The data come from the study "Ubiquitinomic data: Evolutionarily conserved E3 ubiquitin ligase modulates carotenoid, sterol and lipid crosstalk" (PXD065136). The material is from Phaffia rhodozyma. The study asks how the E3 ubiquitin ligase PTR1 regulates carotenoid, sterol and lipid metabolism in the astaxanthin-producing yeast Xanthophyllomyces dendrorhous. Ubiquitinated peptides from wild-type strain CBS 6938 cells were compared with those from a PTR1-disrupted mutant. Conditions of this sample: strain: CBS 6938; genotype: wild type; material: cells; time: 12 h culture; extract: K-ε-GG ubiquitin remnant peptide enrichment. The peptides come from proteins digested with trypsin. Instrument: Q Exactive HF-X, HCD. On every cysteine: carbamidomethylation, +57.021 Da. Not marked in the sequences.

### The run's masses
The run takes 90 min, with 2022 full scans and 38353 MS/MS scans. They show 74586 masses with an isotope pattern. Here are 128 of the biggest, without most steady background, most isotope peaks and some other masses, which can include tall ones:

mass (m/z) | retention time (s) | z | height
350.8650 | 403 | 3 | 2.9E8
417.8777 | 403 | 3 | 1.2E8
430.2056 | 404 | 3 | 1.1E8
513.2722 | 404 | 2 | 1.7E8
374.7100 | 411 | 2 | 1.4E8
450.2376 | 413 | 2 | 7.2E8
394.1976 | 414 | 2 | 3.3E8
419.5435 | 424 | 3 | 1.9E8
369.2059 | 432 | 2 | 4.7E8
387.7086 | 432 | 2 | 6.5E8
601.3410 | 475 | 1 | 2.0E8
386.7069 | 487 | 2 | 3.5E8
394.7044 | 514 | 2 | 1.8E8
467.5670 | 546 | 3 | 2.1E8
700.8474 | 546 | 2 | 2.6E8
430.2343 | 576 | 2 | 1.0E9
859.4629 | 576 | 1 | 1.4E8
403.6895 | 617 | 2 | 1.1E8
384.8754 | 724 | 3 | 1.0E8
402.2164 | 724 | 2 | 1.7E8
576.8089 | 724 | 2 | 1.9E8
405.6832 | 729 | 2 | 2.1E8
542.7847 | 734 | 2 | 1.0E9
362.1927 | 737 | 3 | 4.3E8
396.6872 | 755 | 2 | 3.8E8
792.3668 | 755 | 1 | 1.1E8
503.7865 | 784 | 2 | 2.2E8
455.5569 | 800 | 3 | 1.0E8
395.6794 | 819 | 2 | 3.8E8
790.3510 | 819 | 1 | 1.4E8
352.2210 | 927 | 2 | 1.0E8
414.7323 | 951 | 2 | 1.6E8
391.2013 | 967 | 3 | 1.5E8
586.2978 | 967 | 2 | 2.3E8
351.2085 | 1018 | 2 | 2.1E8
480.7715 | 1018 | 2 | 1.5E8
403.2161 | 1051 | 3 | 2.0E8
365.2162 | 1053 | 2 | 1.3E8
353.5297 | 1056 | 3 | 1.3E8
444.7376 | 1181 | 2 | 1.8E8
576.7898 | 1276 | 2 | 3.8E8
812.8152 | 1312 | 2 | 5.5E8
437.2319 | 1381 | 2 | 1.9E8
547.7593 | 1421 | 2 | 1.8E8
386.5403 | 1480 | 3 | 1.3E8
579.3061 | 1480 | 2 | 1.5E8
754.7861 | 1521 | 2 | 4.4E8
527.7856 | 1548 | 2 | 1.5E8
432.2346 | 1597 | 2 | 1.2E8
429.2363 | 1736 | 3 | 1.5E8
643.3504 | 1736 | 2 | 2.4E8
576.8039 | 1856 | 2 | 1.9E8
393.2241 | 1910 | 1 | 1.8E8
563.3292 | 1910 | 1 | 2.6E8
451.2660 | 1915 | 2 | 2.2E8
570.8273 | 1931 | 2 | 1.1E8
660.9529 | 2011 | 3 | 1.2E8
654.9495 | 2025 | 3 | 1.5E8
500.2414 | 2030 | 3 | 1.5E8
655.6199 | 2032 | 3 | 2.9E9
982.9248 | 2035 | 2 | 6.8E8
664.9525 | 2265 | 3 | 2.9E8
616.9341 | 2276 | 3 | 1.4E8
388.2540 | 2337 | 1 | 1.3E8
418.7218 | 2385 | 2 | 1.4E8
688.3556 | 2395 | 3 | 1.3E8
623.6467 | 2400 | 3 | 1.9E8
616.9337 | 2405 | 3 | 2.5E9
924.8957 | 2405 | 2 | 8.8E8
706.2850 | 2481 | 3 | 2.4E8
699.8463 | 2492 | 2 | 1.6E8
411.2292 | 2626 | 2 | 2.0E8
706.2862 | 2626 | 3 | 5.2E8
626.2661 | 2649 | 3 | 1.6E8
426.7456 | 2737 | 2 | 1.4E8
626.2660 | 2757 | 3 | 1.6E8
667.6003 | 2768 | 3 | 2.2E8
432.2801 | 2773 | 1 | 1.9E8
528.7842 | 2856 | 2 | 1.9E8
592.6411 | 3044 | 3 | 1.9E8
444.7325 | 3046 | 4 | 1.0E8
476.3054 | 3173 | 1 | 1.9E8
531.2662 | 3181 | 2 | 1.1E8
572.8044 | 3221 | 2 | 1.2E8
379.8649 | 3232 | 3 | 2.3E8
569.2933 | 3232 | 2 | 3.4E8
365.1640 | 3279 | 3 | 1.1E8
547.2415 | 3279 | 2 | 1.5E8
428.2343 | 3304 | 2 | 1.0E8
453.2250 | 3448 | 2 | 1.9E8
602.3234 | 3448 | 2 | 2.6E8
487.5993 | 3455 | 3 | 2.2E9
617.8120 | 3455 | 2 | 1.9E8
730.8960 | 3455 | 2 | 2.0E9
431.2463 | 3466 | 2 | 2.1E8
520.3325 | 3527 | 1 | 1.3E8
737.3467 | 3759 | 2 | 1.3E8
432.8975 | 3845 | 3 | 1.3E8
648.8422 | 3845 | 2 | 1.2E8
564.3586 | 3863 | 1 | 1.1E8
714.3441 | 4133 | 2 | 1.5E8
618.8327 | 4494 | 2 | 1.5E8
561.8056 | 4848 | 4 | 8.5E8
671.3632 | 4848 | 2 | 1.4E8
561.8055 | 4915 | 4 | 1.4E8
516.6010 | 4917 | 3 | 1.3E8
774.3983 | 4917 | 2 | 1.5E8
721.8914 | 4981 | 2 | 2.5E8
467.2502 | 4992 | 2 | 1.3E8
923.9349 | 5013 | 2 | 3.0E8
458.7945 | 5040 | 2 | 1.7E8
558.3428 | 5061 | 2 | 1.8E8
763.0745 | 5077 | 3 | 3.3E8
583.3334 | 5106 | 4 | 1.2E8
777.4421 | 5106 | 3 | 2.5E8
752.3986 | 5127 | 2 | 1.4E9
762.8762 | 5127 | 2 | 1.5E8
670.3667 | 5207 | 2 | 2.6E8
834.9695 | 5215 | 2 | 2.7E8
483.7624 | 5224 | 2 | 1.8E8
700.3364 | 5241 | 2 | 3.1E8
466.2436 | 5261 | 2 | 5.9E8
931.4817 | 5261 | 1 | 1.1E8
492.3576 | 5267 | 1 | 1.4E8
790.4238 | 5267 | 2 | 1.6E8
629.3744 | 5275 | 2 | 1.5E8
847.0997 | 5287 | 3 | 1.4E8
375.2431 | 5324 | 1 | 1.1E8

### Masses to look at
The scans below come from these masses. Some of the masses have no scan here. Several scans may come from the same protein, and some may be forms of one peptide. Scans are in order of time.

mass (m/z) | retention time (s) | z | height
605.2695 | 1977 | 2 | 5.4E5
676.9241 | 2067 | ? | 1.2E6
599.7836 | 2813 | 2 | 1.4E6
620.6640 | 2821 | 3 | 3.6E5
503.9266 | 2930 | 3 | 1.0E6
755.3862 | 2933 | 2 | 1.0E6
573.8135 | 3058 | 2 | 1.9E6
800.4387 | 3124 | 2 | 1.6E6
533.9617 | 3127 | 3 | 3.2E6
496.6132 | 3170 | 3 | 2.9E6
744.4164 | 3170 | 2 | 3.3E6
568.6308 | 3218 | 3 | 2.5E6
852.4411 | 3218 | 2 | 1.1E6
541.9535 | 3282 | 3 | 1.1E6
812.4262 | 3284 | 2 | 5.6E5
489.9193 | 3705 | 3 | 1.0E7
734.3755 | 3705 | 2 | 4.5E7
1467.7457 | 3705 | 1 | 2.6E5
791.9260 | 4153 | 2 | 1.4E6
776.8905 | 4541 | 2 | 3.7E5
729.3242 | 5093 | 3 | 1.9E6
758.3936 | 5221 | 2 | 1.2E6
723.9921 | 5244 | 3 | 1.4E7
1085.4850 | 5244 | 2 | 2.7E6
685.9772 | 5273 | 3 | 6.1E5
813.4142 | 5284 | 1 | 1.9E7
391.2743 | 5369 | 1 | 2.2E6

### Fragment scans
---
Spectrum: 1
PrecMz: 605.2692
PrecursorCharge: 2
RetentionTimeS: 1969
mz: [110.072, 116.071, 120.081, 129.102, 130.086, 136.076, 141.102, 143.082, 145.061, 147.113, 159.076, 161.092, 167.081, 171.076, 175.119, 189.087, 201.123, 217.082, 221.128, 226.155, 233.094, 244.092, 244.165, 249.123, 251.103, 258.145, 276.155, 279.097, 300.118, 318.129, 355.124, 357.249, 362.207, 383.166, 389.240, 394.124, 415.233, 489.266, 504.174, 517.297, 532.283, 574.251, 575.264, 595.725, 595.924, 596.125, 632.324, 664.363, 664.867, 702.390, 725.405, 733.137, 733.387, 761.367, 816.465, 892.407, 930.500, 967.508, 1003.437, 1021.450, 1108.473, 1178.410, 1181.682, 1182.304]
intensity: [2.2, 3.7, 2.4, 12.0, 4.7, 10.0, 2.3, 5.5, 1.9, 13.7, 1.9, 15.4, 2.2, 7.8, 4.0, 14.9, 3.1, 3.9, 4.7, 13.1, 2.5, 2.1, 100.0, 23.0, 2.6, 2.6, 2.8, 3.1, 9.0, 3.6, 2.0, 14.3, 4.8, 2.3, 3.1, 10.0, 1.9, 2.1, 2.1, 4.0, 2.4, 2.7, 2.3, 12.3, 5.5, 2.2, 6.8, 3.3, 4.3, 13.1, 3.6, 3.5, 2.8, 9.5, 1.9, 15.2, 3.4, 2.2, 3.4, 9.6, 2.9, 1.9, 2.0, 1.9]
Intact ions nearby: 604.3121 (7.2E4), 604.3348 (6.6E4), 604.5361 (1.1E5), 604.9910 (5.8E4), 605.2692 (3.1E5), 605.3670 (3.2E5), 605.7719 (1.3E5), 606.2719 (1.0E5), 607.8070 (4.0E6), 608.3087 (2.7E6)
Fragment assignments: 161.092 = a2, 892.407 = y7, 189.087 = b2, 147.113 = y1, 129.102 = y1-18, 1021.450 = y8, 761.367 = y6, 300.118 = b3-18, 171.076 = b2-18, 632.324 = y5, 130.086 = y1-17, 517.297 = y4, 318.129 = b3, 1003.437 = y8-18, 389.240 = y3, 1108.473 = y9, 276.155 = y2, 258.145 = y2-18, 504.174 = internal-MEDQ
Best match: TSEMEDQLEK (confidence 0.99)
Protein: Plasma membrane ATPase (A0A0F7SPR8, Phaffia rhodozyma)

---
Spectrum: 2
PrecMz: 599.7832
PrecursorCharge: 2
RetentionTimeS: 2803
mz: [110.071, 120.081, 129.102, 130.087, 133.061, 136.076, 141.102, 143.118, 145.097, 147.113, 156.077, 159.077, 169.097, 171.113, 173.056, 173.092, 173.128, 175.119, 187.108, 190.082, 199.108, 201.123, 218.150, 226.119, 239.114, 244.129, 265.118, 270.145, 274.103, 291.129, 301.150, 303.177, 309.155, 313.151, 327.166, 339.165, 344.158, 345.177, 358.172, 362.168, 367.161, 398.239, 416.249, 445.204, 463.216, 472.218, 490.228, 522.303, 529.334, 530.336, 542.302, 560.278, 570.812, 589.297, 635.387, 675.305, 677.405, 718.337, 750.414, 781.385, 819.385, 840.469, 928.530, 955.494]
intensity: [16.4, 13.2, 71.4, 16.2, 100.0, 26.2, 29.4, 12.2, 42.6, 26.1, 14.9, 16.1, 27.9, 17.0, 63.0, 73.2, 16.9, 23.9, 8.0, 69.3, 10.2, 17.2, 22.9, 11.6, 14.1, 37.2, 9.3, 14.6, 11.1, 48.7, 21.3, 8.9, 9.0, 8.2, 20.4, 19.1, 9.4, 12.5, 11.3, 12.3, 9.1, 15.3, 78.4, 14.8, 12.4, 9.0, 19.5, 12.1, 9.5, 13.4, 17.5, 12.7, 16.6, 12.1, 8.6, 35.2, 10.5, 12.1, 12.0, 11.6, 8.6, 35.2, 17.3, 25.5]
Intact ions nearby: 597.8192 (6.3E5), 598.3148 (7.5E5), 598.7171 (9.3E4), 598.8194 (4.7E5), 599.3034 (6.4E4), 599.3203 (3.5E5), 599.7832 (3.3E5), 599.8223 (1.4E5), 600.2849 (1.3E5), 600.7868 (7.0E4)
Fragment assignments: 133.061 = y1, 173.092 = b2, 190.082 = y2, 173.056 = y2-17, 291.129 = y3, 145.097 = a2, 244.129 = b3, 136.076 = immonium Y, 327.166 = b4-18, 490.228 = b5-18, 159.077 = internal-TG, 445.204 = y5-18, 345.177 = b4, 463.216 = y5, 362.168 = y4, 589.297 = b6-18, 718.337 = b7-18, 226.119 = b3-18, 274.103 = y3-17, 344.158 = y4-18, 265.118 = internal-TY, 819.385 = b8-18
Best match: TAATYVETATGN (confidence 0.99)
Protein: Plasma membrane ATPase (A0A0F7SPR8, Phaffia rhodozyma)

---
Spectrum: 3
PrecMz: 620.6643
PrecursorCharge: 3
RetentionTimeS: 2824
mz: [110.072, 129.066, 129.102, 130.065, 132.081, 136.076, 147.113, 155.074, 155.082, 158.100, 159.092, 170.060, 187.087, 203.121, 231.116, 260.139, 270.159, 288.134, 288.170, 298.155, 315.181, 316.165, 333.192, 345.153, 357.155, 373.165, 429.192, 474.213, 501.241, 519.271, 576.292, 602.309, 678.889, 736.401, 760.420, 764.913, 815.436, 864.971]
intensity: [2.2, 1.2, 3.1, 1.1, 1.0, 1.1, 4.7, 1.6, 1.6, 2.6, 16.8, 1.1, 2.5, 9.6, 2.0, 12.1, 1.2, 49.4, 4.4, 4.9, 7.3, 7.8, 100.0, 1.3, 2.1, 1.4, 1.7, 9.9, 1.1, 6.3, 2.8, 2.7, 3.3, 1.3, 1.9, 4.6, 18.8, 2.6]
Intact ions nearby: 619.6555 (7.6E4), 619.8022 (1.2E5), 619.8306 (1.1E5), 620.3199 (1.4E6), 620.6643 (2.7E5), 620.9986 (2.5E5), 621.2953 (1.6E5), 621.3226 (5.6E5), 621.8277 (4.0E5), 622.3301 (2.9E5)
Fragment assignments: 815.436 = y14(2+), 203.121 = a2, 764.913 = y13(2+), 678.889 = y11(2+), 864.971 = y15(2+), 231.116 = b2, 736.401 = y12(2+)
Best match: MVTGDQLAIAK[+114.0429]ETGRR (confidence 0.90)
Protein: Plasma membrane ATPase (A0A0F7SPR8, Phaffia rhodozyma)

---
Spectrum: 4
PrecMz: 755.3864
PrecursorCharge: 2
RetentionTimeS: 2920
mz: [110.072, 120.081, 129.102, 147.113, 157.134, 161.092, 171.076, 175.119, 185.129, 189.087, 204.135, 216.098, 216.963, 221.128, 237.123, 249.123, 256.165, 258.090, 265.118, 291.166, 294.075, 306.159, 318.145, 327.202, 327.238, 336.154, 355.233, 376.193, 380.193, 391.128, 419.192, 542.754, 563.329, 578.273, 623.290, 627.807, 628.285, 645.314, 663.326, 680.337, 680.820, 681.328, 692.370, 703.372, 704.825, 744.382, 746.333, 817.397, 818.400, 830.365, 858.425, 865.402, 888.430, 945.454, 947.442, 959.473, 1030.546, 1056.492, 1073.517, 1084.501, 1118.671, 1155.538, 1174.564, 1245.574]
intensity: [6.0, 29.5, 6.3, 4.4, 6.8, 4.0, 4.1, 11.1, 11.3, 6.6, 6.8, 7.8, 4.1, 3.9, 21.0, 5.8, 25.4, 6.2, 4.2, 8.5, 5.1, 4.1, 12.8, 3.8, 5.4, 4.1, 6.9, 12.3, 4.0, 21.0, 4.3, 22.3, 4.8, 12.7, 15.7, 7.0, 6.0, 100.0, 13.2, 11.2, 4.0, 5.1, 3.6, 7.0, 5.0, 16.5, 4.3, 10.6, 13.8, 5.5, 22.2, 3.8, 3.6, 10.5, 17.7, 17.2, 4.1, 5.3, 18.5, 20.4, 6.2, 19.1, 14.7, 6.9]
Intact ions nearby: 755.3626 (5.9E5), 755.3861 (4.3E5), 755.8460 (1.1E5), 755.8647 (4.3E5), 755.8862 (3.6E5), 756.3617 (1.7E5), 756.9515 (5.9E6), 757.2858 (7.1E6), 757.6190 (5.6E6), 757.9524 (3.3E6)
Fragment assignments: 256.165 = b3, 542.754 = y9(2+), 1084.501 = y9, 1155.538 = y10, 947.442 = y8, 818.400 = y7, 663.326 = y12(2+), 578.273 = y10(2+), 376.193 = y3, 185.129 = b2, 175.119 = y1, 703.372 = y6, 627.807 = y11(2+), 355.233 = b4, 157.134 = a2, 110.072 = immonium H, 327.238 = a4, 563.329 = b6, 692.370 = b7
Best match: ALAVAHEDVLDNSR (confidence 0.99)
Protein: Plasma membrane ATPase (A0A0F7SPR8, Phaffia rhodozyma)

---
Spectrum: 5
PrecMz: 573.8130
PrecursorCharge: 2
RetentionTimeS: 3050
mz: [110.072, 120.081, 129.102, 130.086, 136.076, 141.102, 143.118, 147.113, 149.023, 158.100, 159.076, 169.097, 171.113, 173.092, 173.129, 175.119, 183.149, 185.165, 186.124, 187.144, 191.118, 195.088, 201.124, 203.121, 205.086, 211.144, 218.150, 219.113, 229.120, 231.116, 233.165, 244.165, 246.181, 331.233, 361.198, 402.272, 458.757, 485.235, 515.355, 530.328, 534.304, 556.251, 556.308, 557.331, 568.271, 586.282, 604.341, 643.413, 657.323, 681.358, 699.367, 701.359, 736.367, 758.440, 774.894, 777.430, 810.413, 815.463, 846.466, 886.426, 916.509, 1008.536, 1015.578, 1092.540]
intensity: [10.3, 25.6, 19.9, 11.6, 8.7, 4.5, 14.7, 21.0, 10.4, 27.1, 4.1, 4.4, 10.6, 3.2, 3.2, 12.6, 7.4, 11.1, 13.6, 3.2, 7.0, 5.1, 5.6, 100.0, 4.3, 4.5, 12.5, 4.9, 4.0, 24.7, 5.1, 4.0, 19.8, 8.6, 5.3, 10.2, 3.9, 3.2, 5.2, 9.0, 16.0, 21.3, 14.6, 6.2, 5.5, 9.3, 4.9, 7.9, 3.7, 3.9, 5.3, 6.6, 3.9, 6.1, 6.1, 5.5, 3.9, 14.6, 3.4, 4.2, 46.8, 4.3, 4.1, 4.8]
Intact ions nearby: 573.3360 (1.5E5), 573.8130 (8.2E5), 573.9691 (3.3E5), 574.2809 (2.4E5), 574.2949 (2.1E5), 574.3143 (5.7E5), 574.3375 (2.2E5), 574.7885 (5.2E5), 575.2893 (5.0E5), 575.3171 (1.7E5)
Fragment assignments: 203.121 = a2, 916.509 = y9, 231.116 = b2, 147.113 = y1, 129.102 = y1-18, 815.463 = y8, 218.150 = y2, 130.086 = y1-17, 402.272 = y4, 331.233 = y3, 643.413 = y6, 758.440 = y7, 201.124 = y2-17, 515.355 = y5, 159.076 = internal-TG, 1015.578 = y10, 458.757 = y9(2+)
Best match: MVTGDQLAIAK (confidence 0.99)
Protein: Plasma membrane ATPase (A0A0F7SPR8, Phaffia rhodozyma)

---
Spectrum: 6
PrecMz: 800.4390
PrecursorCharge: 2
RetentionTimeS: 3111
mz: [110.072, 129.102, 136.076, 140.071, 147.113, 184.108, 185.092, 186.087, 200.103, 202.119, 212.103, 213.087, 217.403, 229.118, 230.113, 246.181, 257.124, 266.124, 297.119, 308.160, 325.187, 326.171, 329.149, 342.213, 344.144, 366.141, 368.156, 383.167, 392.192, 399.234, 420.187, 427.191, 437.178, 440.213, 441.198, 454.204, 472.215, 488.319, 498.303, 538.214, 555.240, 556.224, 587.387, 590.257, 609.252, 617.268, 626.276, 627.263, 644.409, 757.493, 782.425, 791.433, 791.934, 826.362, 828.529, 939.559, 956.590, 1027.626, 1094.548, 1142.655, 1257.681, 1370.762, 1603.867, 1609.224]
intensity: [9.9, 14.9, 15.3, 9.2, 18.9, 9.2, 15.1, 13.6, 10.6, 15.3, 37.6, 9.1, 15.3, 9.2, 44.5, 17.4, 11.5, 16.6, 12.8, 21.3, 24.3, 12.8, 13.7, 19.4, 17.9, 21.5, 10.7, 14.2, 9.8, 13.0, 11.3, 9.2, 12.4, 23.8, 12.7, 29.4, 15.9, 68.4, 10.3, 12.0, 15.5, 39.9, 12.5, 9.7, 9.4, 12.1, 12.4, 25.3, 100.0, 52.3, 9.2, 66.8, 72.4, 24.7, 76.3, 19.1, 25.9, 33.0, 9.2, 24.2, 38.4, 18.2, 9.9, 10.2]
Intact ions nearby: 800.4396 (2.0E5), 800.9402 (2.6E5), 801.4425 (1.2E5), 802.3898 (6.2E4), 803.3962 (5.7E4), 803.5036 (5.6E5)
Fragment assignments: 644.409 = y5, 828.529 = y7, 791.934 = precursor-18(2+)+i, 488.319 = y3, 791.433 = precursor-18(2+), 757.493 = y6, 230.113 = b2, 556.224 = b5-17, 1257.681 = y11, 212.103 = b2-18, 1027.626 = y9, 956.590 = y8, 627.263 = b6-17, 826.362 = b8-17, 325.187 = b3-18, 1142.655 = y10, 440.213 = b4-18, 342.213 = internal-VK[+114.0429], 939.559 = y8-17, 147.113 = y1, 1370.762 = y12, 344.144 = internal-IDD, 246.181 = y2, 555.240 = b5-18, 202.119 = a2, 129.102 = y1-18, 399.234 = internal-GVK[+114.0429], 326.171 = b3-17, 441.198 = b4-17, 587.387 = y4, 626.276 = b6-18, 200.103 = internal-AQ, 498.303 = internal-GVK[+114.0429]V, 229.118 = internal-ID, 1094.548 = b11-18, 213.087 = b2-17
Best match: QTIDDAQALGVK[+114.0429]VK (confidence 0.99)
Protein: Plasma membrane ATPase (A0A0F7SPR8, Phaffia rhodozyma)

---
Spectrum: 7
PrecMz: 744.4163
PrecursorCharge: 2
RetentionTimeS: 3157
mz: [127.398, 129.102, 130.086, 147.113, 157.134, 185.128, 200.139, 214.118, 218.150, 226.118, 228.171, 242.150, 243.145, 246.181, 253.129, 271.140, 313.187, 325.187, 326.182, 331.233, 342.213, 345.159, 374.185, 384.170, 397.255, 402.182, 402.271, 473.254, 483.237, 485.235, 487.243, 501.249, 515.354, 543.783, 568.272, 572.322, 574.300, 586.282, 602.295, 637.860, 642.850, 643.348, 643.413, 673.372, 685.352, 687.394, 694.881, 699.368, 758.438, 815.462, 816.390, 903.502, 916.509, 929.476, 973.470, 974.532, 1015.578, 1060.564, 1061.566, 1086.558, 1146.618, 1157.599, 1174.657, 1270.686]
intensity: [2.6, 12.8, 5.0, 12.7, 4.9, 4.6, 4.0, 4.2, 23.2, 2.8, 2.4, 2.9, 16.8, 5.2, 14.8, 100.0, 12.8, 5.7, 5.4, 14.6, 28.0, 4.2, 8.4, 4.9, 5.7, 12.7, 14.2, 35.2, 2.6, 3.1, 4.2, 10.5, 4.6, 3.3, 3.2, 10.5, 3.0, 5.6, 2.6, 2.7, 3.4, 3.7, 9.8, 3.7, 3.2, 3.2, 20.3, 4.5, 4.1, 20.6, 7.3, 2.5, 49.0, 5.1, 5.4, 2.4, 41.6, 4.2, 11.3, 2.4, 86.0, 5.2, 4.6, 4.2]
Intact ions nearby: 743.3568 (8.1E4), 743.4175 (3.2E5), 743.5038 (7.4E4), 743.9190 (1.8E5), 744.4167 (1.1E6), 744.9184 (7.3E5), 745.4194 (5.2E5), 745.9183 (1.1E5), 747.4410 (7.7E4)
Relative to scan 5, this peptide measures about 341.21 Da heavier. Shared peaks include scan 5's y3, y4, y5, y6, y7, y8, y9 and y10. Shifted by that mass: scan 5's b2 to 572.322 (b4 here).
Fragment assignments: 1146.618 = y11, 916.509 = y9, 1015.578 = y10, 473.254 = b3, 342.213 = b2, 218.150 = y2, 815.462 = y8, 694.881 = y12(2+), 331.233 = y3, 402.271 = y4, 129.102 = y1-18, 313.187 = internal-QLA, 147.113 = y1, 572.322 = b4, 643.413 = y6, 374.185 = internal-K[+114.0429]M, 325.187 = b2-17, 973.470 = b8, 1157.599 = b10, 130.086 = y1-17, 157.134 = internal-LA-28, 515.354 = y5, 185.128 = internal-LA, 487.243 = b8(2+), 1270.686 = b11, 758.438 = y7, 200.139 = y2-18, 673.372 = b5, 543.783 = b9(2+), 574.300 = internal-K[+114.0429]MVT, 242.150 = internal-QL, 1086.558 = b9
Best match: VK[+114.0429]MVTGDQLAIAK (confidence 0.99)
Protein: Plasma membrane ATPase (A0A0F7SPR8, Phaffia rhodozyma)

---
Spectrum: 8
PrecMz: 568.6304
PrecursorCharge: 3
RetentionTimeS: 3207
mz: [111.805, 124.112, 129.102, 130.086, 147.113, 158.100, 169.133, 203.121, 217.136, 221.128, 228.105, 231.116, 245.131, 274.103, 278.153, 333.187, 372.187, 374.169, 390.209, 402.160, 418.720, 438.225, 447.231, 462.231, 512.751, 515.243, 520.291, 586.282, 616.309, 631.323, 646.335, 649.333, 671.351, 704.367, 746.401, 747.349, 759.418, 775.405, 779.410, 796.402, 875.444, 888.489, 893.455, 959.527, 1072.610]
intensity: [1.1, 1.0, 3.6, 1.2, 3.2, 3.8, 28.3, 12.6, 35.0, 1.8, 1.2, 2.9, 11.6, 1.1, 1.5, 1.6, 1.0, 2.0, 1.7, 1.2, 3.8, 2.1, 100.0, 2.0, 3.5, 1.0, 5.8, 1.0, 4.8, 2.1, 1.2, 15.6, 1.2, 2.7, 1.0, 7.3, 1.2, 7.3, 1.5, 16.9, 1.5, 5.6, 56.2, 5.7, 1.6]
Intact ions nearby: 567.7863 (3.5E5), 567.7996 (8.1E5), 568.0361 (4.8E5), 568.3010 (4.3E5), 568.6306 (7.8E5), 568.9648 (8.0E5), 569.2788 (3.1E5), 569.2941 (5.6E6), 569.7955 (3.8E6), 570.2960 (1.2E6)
Relative to scan 5, this peptide measures about 557.26 Da heavier. Shared peaks include scan 5's b2. Moved by the same mass: scan 5's y1 to 704.367 (y5 here), y2 to 775.405 (y6 here), y3 to 888.489 (y7 here), y4 to 959.527 (y8 here), y5 to 1072.610 (y9 here).
Fragment assignments: 203.121 = a2, 775.405 = y6, 959.527 = y8, 888.489 = y7, 231.116 = b2, 704.367 = y5, 462.231 = y4, 1072.610 = y9, 333.187 = y3
Best match: MVTGDQLAIAK[+114.0429]ETGR (confidence 0.90)
Protein: Plasma membrane ATPase (A0A0F7SPR8, Phaffia rhodozyma)

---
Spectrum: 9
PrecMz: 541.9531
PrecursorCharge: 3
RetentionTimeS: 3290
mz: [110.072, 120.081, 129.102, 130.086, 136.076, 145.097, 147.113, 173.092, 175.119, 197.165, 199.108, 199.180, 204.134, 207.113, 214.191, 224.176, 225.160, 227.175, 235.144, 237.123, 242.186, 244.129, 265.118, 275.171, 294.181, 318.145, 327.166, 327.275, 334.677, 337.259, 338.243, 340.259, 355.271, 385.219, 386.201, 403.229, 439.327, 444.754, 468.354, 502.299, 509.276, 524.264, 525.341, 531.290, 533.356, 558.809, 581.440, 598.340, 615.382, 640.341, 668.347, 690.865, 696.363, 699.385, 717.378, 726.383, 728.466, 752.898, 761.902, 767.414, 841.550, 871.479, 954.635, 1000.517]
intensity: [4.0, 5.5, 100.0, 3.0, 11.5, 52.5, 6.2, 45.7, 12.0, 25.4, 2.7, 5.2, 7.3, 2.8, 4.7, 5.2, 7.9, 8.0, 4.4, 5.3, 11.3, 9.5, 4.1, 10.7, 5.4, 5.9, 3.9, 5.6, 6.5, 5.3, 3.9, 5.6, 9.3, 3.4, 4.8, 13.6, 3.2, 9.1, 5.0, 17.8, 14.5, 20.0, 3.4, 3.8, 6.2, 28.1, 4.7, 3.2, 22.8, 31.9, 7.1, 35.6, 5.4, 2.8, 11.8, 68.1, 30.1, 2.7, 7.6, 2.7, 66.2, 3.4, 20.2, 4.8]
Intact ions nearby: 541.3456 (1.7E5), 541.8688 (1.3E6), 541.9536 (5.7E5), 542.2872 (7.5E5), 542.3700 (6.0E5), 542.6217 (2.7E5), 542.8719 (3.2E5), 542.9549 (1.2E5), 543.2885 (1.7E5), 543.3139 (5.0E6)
Fragment assignments: 726.383 = y13(2+), 145.097 = a2, 173.092 = b2, 690.865 = y12(2+), 640.341 = y11(2+), 558.809 = y10(2+), 509.276 = y9(2+), 175.119 = y1, 717.378 = y13-18(2+), 136.076 = immonium Y, 244.129 = b3, 444.754 = y8(2+), 761.902 = y14(2+), 237.123 = internal-TY-28, 1000.517 = y9-17, 386.201 = internal-TGNI, 265.118 = internal-TY, 327.166 = b4-18, 871.479 = y8-17, 598.340 = y5-17, 699.385 = y6-17, 752.898 = y14-18(2+)
Best match: TAATYVETATGNIRR (confidence 0.99)
Protein: Plasma membrane ATPase (A0A0F7SPR8, Phaffia rhodozyma)
Further peaks fit a co-eluting peptide: KIILLVQAGK [z=2] - 147.113 = y1, 204.134 = y2, 242.186 = b2, 275.171 = y3, 355.271 = b3, 403.229 = y4, 468.354 = b4, 502.299 = y5, 581.440 = b5, 615.382 = y6, 728.466 = y7, 841.550 = y8, 954.635 = y9

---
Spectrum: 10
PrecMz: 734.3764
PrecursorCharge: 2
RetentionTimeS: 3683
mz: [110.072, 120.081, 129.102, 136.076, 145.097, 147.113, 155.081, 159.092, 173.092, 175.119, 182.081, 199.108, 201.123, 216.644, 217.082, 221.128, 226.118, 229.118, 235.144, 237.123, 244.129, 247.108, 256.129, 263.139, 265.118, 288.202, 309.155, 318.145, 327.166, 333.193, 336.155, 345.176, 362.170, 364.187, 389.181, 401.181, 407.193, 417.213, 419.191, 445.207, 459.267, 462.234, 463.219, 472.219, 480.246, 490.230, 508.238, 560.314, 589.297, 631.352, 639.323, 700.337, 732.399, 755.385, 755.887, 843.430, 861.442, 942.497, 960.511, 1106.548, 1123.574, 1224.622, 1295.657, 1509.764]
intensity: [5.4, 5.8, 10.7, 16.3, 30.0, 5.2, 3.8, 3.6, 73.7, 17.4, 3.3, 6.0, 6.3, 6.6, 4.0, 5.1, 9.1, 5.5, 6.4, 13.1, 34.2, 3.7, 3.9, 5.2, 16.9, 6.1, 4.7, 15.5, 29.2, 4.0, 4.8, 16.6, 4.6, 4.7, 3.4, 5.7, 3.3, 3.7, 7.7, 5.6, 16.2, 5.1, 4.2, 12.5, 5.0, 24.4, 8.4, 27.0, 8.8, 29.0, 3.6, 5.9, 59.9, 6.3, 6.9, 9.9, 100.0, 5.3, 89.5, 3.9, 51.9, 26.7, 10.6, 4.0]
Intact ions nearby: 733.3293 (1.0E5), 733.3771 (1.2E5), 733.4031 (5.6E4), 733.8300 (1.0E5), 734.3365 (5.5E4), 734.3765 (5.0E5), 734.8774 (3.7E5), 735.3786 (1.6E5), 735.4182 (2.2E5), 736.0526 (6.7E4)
Compared with scan 9, this peptide measures about 156.10 Da lighter. Recurring here: that scan's b2, b3 and y1.
Fragment assignments: 861.442 = y8, 960.511 = y9, 173.092 = b2, 732.399 = y7, 1123.574 = y10, 244.129 = b3, 145.097 = a2, 327.166 = b4-18, 631.352 = y6, 560.314 = y5, 1224.622 = y11, 490.230 = b5-18, 175.119 = y1, 265.118 = internal-TY, 345.176 = b4, 136.076 = immonium Y, 459.267 = y4, 318.145 = internal-ATY-18, 237.123 = internal-TY-28, 1295.657 = y12, 843.430 = y8-18, 226.118 = b3-18, 589.297 = b6-18, 508.238 = b5, 235.144 = internal-YV-28, 201.123 = internal-VE-28, 288.202 = y2, 229.118 = internal-VE, 942.497 = y9-18, 263.139 = internal-YV, 480.246 = a5, 336.155 = internal-ATY, 364.187 = internal-TYV, 1106.548 = y10-17, 155.081 = b2-18, 247.108 = internal-TY-18, 639.323 = y12-18(2+), 407.193 = internal-AATY
Best match: TAATYVETATGNIR (confidence 0.99)
Protein: Plasma membrane ATPase (A0A0F7SPR8, Phaffia rhodozyma)

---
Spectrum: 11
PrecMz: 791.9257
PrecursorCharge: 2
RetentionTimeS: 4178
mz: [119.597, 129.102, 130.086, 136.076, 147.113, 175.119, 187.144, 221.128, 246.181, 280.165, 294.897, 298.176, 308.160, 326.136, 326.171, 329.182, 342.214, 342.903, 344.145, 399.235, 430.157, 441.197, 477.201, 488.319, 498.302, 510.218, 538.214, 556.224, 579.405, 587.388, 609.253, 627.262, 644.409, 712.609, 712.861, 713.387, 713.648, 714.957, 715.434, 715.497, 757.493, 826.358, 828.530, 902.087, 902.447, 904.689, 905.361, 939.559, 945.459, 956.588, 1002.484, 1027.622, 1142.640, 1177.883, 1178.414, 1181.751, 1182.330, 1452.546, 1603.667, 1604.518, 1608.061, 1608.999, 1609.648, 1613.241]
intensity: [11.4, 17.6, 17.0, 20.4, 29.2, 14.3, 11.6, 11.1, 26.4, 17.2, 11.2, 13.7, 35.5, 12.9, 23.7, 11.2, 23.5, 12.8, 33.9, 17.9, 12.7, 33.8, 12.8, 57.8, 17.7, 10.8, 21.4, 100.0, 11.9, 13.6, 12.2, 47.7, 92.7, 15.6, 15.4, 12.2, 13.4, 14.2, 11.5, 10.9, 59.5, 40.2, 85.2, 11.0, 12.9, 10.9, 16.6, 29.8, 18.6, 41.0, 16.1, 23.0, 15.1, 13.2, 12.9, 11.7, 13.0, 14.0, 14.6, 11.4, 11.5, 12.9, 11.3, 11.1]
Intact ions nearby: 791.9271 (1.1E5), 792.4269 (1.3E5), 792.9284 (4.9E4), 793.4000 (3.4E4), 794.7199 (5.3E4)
Against scan 6, the neutral mass is about 17.03 Da lighter. Shared peaks include that scan's y2, y3, y4, y5, y6, y7, y8 and y9.
Fragment assignments: 556.224 = b5, 644.409 = y5, 828.530 = y7, 757.493 = y6, 488.319 = y3, 627.262 = b6, 956.588 = y8, 826.358 = b8, 308.160 = b3-18, 344.145 = internal-IDD, 441.197 = b4, 939.559 = y8-17, 147.113 = y1, 246.181 = y2, 326.171 = b3, 342.214 = internal-VK[+114.0429], 1027.622 = y9, 538.214 = b5-18, 399.235 = internal-GVK[+114.0429], 498.302 = internal-GVK[+114.0429]V, 129.102 = y1-18, 130.086 = y1-17, 298.176 = a3, 587.388 = y4, 430.157 = internal-DDAQ, 609.253 = b6-18
Best match: [-17.0265]-QTIDDAQALGVK[+114.0429]VK (confidence 0.99)
Protein: Plasma membrane ATPase (A0A0F7SPR8, Phaffia rhodozyma)

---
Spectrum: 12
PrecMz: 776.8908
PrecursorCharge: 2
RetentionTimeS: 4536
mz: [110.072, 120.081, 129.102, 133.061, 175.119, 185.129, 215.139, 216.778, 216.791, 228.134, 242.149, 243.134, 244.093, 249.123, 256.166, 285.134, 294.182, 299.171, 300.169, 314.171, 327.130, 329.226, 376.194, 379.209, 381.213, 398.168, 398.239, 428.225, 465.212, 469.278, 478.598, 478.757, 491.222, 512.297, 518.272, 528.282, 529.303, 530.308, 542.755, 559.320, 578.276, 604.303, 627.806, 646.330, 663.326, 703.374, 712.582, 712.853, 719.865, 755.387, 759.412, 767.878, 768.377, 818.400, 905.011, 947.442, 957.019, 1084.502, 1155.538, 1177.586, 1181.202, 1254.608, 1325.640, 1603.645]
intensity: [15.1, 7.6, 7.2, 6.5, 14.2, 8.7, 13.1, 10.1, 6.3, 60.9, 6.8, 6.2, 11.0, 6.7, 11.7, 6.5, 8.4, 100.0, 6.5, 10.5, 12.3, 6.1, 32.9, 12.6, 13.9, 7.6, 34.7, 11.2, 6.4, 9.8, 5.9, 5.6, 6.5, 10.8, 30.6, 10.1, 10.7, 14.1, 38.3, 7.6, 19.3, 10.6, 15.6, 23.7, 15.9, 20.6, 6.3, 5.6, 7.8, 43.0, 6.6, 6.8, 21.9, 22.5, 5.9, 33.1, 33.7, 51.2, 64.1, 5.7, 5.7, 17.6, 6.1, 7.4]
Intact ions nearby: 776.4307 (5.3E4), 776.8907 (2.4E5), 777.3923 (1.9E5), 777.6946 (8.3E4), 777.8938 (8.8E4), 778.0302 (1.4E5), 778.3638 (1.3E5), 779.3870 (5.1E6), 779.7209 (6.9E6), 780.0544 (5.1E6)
Against scan 4, the neutral mass is about 43.01 Da heavier. The peaks in common include scan 4's y7, y8, y9, y9(2+), y10, y10(2+), y11(2+) and y12(2+). Shifted by that mass: scan 4's b2 to 228.134, b3 to 299.171, b4 to 398.239.
Fragment assignments: 299.171 = b3, 1155.538 = y10, 228.134 = b2, 1084.502 = y9, 542.755 = y9(2+), 398.239 = b4, 947.442 = y8, 376.194 = y3, 818.400 = y7, 768.377 = precursor-17(2+), 703.374 = y6, 578.276 = y10(2+), 1254.608 = y11, 663.326 = y12(2+), 627.806 = y11(2+), 110.072 = immonium H, 175.119 = y1, 379.209 = internal-AVAH, 604.303 = y5, 469.278 = b5, 185.129 = internal-LA, 719.865 = y13(2+), 242.149 = internal-AVA, 767.878 = precursor-18(2+), 491.222 = y4, 1325.640 = y12, 1177.586 = b11
Best match: [+43.0058]-ALAVAHEDVLDNSR (confidence 0.85)
Protein: Plasma membrane ATPase (A0A0F7SPR8, Phaffia rhodozyma)

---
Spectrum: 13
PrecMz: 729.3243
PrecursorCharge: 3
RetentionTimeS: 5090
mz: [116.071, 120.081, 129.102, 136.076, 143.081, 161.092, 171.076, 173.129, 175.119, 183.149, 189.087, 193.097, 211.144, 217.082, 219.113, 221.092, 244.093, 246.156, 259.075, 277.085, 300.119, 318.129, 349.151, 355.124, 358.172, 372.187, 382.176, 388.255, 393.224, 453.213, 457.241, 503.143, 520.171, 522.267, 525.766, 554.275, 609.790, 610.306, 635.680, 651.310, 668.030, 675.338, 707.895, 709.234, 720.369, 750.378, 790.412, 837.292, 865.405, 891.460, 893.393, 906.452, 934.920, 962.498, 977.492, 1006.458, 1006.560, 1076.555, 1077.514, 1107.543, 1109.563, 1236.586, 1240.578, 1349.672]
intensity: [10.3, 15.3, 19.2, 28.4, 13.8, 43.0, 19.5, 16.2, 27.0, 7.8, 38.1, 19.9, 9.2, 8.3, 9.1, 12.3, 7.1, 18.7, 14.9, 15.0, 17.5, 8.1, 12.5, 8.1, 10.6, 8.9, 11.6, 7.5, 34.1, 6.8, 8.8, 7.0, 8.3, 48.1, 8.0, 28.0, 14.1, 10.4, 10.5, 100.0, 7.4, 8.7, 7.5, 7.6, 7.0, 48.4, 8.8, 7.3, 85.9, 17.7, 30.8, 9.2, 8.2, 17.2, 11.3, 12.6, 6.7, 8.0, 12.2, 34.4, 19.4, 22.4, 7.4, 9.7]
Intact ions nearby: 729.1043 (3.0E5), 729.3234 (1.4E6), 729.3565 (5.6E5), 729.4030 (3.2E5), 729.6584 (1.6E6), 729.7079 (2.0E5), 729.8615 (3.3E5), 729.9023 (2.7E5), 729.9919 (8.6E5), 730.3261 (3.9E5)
Fragment assignments: 651.310 = y5, 865.405 = y7, 750.378 = y6, 522.267 = y4, 161.092 = a2, 189.087 = b2, 1107.543 = y8, 393.224 = y3, 554.275 = y8(2+), 175.119 = y1, 1236.586 = y9, 171.076 = b2-18, 246.156 = y2, 300.119 = b3-18, 120.081 = immonium F, 277.085 = internal-EM[+15.9949], 259.075 = internal-EM[+15.9949]-18, 609.790 = y9-18(2+), 358.172 = internal-K[+114.0429]D, 1349.672 = y10, 219.113 = internal-FA, 372.187 = internal-EK[+114.0429], 457.241 = internal-K[+114.0429]DV, 675.338 = y10(2+), 217.082 = internal-SE, 520.171 = internal-M[+15.9949]EDQ, 934.920 = y14(2+), 318.129 = b3, 709.234 = b6, 837.292 = b7, 244.093 = internal-DQ
Best match: TSEM[+15.9949]EDQLEK[+114.0429]DVEEFAR (confidence 0.99)
Protein: Plasma membrane ATPase (A0A0F7SPR8, Phaffia rhodozyma)

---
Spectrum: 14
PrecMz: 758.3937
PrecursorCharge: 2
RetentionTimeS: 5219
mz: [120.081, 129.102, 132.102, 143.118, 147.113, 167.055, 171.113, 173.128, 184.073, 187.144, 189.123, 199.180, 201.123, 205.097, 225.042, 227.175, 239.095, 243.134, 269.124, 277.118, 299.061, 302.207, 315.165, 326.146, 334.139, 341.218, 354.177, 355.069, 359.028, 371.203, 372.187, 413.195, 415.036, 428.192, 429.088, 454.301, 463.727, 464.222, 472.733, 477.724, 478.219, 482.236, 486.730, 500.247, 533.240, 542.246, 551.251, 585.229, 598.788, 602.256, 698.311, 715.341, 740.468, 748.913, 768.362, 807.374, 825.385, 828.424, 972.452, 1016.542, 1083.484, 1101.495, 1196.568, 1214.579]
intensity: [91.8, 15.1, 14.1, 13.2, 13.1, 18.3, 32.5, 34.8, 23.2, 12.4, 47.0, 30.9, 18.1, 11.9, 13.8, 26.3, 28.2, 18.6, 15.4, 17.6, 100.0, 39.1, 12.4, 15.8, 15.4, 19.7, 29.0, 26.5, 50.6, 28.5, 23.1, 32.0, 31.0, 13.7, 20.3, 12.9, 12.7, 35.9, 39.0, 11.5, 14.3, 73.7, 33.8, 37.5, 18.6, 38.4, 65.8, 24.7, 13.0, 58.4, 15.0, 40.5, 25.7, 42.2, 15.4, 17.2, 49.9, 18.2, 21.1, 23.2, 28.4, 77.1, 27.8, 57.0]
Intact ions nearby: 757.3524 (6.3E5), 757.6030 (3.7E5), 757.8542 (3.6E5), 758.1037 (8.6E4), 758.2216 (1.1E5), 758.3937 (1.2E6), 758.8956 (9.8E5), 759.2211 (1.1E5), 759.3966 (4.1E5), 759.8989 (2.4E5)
Fragment assignments: 120.081 = immonium F, 1101.495 = b10, 482.236 = b4-18, 551.251 = b10(2+), 602.256 = internal-PGNGFE, 1214.579 = b11, 825.385 = b8, 189.123 = y2, 302.207 = y3, 542.246 = b10-18(2+), 500.247 = b4, 486.730 = b9(2+), 171.113 = y2-18, 413.195 = b8(2+), 199.180 = internal-LI-28, 354.177 = b2-18, 371.203 = internal-K[+114.0429]GA, 1083.484 = b10-18, 1196.568 = b11-18, 227.175 = internal-LI, 1016.542 = y10, 372.187 = b2, 972.452 = b9, 243.134 = internal-EL, 277.118 = internal-FE, 807.374 = b8-18, 326.146 = internal-PGNG, 768.362 = b7, 269.124 = internal-PGN, 334.139 = internal-GFE, 478.219 = b9-17(2+), 132.102 = y1, 598.788 = b11-18(2+), 205.097 = internal-GF, 477.724 = b9-18(2+)
Best match: EK[+114.0429]GAPGNGFELIGL (confidence 0.99)
Protein: Plasma membrane ATPase (A0A0F7SPR8, Phaffia rhodozyma)

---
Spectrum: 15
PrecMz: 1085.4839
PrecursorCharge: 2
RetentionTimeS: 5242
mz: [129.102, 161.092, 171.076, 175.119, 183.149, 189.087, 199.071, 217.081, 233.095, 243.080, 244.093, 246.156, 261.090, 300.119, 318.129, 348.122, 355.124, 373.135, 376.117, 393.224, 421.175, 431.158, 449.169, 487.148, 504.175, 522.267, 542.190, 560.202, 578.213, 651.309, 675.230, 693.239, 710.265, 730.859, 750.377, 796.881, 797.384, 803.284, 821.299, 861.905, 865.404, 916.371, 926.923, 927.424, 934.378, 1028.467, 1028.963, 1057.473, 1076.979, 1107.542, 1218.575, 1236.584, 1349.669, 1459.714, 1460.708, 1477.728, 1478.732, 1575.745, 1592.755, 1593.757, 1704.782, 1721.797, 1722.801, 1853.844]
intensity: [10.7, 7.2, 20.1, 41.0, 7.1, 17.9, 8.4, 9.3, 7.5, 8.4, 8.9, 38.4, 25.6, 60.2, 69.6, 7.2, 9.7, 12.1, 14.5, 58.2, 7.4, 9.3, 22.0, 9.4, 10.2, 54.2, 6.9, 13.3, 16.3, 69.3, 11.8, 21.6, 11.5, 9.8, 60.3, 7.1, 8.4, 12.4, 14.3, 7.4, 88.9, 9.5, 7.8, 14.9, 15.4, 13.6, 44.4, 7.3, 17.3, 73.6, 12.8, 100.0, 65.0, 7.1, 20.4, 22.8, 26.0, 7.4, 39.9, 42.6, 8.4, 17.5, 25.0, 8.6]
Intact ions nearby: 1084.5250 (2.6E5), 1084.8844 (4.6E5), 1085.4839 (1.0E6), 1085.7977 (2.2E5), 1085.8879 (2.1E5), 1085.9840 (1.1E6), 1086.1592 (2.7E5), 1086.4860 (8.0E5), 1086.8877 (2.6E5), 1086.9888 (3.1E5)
Against scan 13, this peptide measures about 16.00 Da lighter. The peaks in common include that scan's y3, y4, y5, y6, y7, y8, y9 and y10. Shifted by that mass, divided by the ion's charge: that scan's b6 to 693.239, b7 to 821.299, y14(2+) to 926.923.
Fragment assignments: 1236.584 = y9, 865.404 = y7, 1107.542 = y8, 318.129 = b3, 651.309 = y5, 1349.669 = y10, 750.377 = y6, 300.119 = b3-18, 393.224 = y3, 522.267 = y4, 1593.757 = y12+i, 175.119 = y1, 1592.755 = y12, 246.156 = y2, 1478.732 = y11+i, 261.090 = internal-EM, 1722.801 = y13+i, 1477.728 = y11, 449.169 = b4, 693.239 = b6, 1460.708 = y11-17, 171.076 = b2-18, 189.087 = b2, 1721.797 = y13, 1076.979 = precursor-17(2+), 578.213 = b5, 934.378 = b8, 927.424 = y14(2+)+i, 376.117 = internal-MED, 821.299 = b7, 560.202 = b5-18, 1218.575 = y9-18, 803.284 = b7-18, 373.135 = internal-EDQ, 675.230 = b6-18, 504.175 = internal-MEDQ, 730.859 = y11-17(2+), 355.124 = internal-EDQ-18, 916.371 = b8-18, 431.158 = b4-18, 217.081 = internal-SE, 244.093 = internal-DQ, 797.384 = y12(2+)+i, 243.080 = internal-EM-18, 199.071 = internal-SE-18, 1704.782 = y13-17, 926.923 = y14(2+), 233.095 = internal-EM-28, 421.175 = a4, 348.122 = internal-SEM, 161.092 = a2, 796.881 = y12(2+), 1459.714 = y11-18
Best match: TSEMEDQLEK[+114.0429]DVEEFAR (confidence 0.99)
Protein: Plasma membrane ATPase (A0A0F7SPR8, Phaffia rhodozyma)

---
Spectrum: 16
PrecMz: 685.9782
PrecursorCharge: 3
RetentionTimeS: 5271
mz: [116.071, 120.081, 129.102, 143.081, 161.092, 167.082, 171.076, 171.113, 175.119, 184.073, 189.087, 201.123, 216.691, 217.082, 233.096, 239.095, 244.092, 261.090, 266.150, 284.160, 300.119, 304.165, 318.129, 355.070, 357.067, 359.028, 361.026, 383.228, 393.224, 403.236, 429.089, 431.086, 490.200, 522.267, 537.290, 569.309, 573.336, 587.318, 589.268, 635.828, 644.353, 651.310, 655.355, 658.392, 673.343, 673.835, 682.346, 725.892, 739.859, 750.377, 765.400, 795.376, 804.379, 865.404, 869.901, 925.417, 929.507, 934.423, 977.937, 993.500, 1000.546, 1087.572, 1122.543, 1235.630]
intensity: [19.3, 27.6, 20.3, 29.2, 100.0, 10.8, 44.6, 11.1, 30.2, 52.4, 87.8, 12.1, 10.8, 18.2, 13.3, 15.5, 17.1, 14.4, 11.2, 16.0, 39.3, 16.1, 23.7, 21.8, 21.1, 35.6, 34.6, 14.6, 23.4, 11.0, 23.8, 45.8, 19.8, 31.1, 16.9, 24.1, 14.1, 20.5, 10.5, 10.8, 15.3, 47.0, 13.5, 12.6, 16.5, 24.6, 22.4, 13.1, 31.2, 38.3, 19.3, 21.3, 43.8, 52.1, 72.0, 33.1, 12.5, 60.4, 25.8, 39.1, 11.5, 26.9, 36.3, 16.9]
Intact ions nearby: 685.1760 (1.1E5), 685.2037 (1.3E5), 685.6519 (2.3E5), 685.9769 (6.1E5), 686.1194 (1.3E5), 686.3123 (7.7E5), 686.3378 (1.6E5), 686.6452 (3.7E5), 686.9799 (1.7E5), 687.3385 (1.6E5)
Relative to scan 15, the neutral mass is about 114.04 Da lighter. Recurring here: that scan's b2, b3, y1, y3, y4, y5, y6 and y7. Moved by the same mass, divided by the ion's charge: that scan's y8 to 993.500, y9 to 1122.543, y10 to 1235.630, y12(2+) to 739.859, y14(2+) to 869.901.
Fragment assignments: 161.092 = a2, 189.087 = b2, 869.901 = y14(2+), 934.423 = y15(2+), 865.404 = y7, 651.310 = y5, 171.076 = b2-18, 804.379 = y13(2+), 300.119 = b3-18, 993.500 = y8, 750.377 = y6, 1122.543 = y9, 925.417 = y15-18(2+), 739.859 = y12(2+), 522.267 = y4, 175.119 = y1, 120.081 = immonium F, 977.937 = y16(2+), 673.835 = y11-17(2+), 318.129 = b3, 393.224 = y3, 682.346 = y11(2+), 795.376 = y13-18(2+), 217.082 = internal-SE, 244.092 = internal-DQ, 1235.630 = y10, 673.343 = y11-18(2+), 261.090 = internal-EM, 233.096 = internal-EM-28
Best match: TSEMEDQLEKDVEEFAR (confidence 0.99)
Protein: Plasma membrane ATPase (A0A0F7SPR8, Phaffia rhodozyma)
Further peaks fit a co-eluting peptide: GLISADQLGDLLR [z=2] - 171.113 = b2, 573.336 = y5, 929.507 = y8, 1000.546 = y9, 1087.572 = y10

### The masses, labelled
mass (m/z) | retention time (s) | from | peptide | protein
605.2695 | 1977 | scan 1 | TSEMEDQLEK | Plasma membrane ATPase (A0A0F7SPR8)
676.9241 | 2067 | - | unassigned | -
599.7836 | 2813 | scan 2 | TAATYVETATGN | Plasma membrane ATPase (A0A0F7SPR8)
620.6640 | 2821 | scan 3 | MVTGDQLAIAK[+114.0429]ETGRR | Plasma membrane ATPase (A0A0F7SPR8)
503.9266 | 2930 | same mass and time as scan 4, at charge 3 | ALAVAHEDVLDNSR | Plasma membrane ATPase (A0A0F7SPR8)
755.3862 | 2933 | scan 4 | ALAVAHEDVLDNSR | Plasma membrane ATPase (A0A0F7SPR8)
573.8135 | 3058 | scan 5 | MVTGDQLAIAK | Plasma membrane ATPase (A0A0F7SPR8)
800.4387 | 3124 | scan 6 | QTIDDAQALGVK[+114.0429]VK | Plasma membrane ATPase (A0A0F7SPR8)
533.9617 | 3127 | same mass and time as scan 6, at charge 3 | QTIDDAQALGVK[+114.0429]VK | Plasma membrane ATPase (A0A0F7SPR8)
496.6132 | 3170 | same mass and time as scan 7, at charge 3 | VK[+114.0429]MVTGDQLAIAK | Plasma membrane ATPase (A0A0F7SPR8)
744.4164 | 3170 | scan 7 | VK[+114.0429]MVTGDQLAIAK | Plasma membrane ATPase (A0A0F7SPR8)
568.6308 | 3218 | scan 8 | MVTGDQLAIAK[+114.0429]ETGR | Plasma membrane ATPase (A0A0F7SPR8)
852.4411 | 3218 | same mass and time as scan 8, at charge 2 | MVTGDQLAIAK[+114.0429]ETGR | Plasma membrane ATPase (A0A0F7SPR8)
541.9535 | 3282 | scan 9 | TAATYVETATGNIRR | Plasma membrane ATPase (A0A0F7SPR8)
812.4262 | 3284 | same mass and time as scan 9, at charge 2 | TAATYVETATGNIRR | Plasma membrane ATPase (A0A0F7SPR8)
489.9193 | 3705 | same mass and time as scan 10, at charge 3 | TAATYVETATGNIR | Plasma membrane ATPase (A0A0F7SPR8)
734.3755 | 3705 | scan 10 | TAATYVETATGNIR | Plasma membrane ATPase (A0A0F7SPR8)
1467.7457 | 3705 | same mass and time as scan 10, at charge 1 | TAATYVETATGNIR | Plasma membrane ATPase (A0A0F7SPR8)
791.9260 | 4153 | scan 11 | [-17.0265]-QTIDDAQALGVK[+114.0429]VK | Plasma membrane ATPase (A0A0F7SPR8)
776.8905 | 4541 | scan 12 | [+43.0058]-ALAVAHEDVLDNSR | Plasma membrane ATPase (A0A0F7SPR8)
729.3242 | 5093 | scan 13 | TSEM[+15.9949]EDQLEK[+114.0429]DVEEFAR | Plasma membrane ATPase (A0A0F7SPR8)
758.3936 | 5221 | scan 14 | EK[+114.0429]GAPGNGFELIGL | Plasma membrane ATPase (A0A0F7SPR8)
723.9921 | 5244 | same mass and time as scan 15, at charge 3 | TSEMEDQLEK[+114.0429]DVEEFAR | Plasma membrane ATPase (A0A0F7SPR8)
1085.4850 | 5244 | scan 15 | TSEMEDQLEK[+114.0429]DVEEFAR | Plasma membrane ATPase (A0A0F7SPR8)
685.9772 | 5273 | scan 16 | TSEMEDQLEKDVEEFAR | Plasma membrane ATPase (A0A0F7SPR8)
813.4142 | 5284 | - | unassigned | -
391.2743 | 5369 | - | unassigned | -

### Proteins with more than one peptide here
- Scans 1, 2, 3, 4, 5, 6, 7, 8, 9, 10, 11, 12, 13, 14, 15 and 16: 12 peptides of Plasma membrane ATPase (A0A0F7SPR8, Phaffia rhodozyma). These scans cover residues 453-467, 485-501, 506-533 and 546-575 of its 981 residues.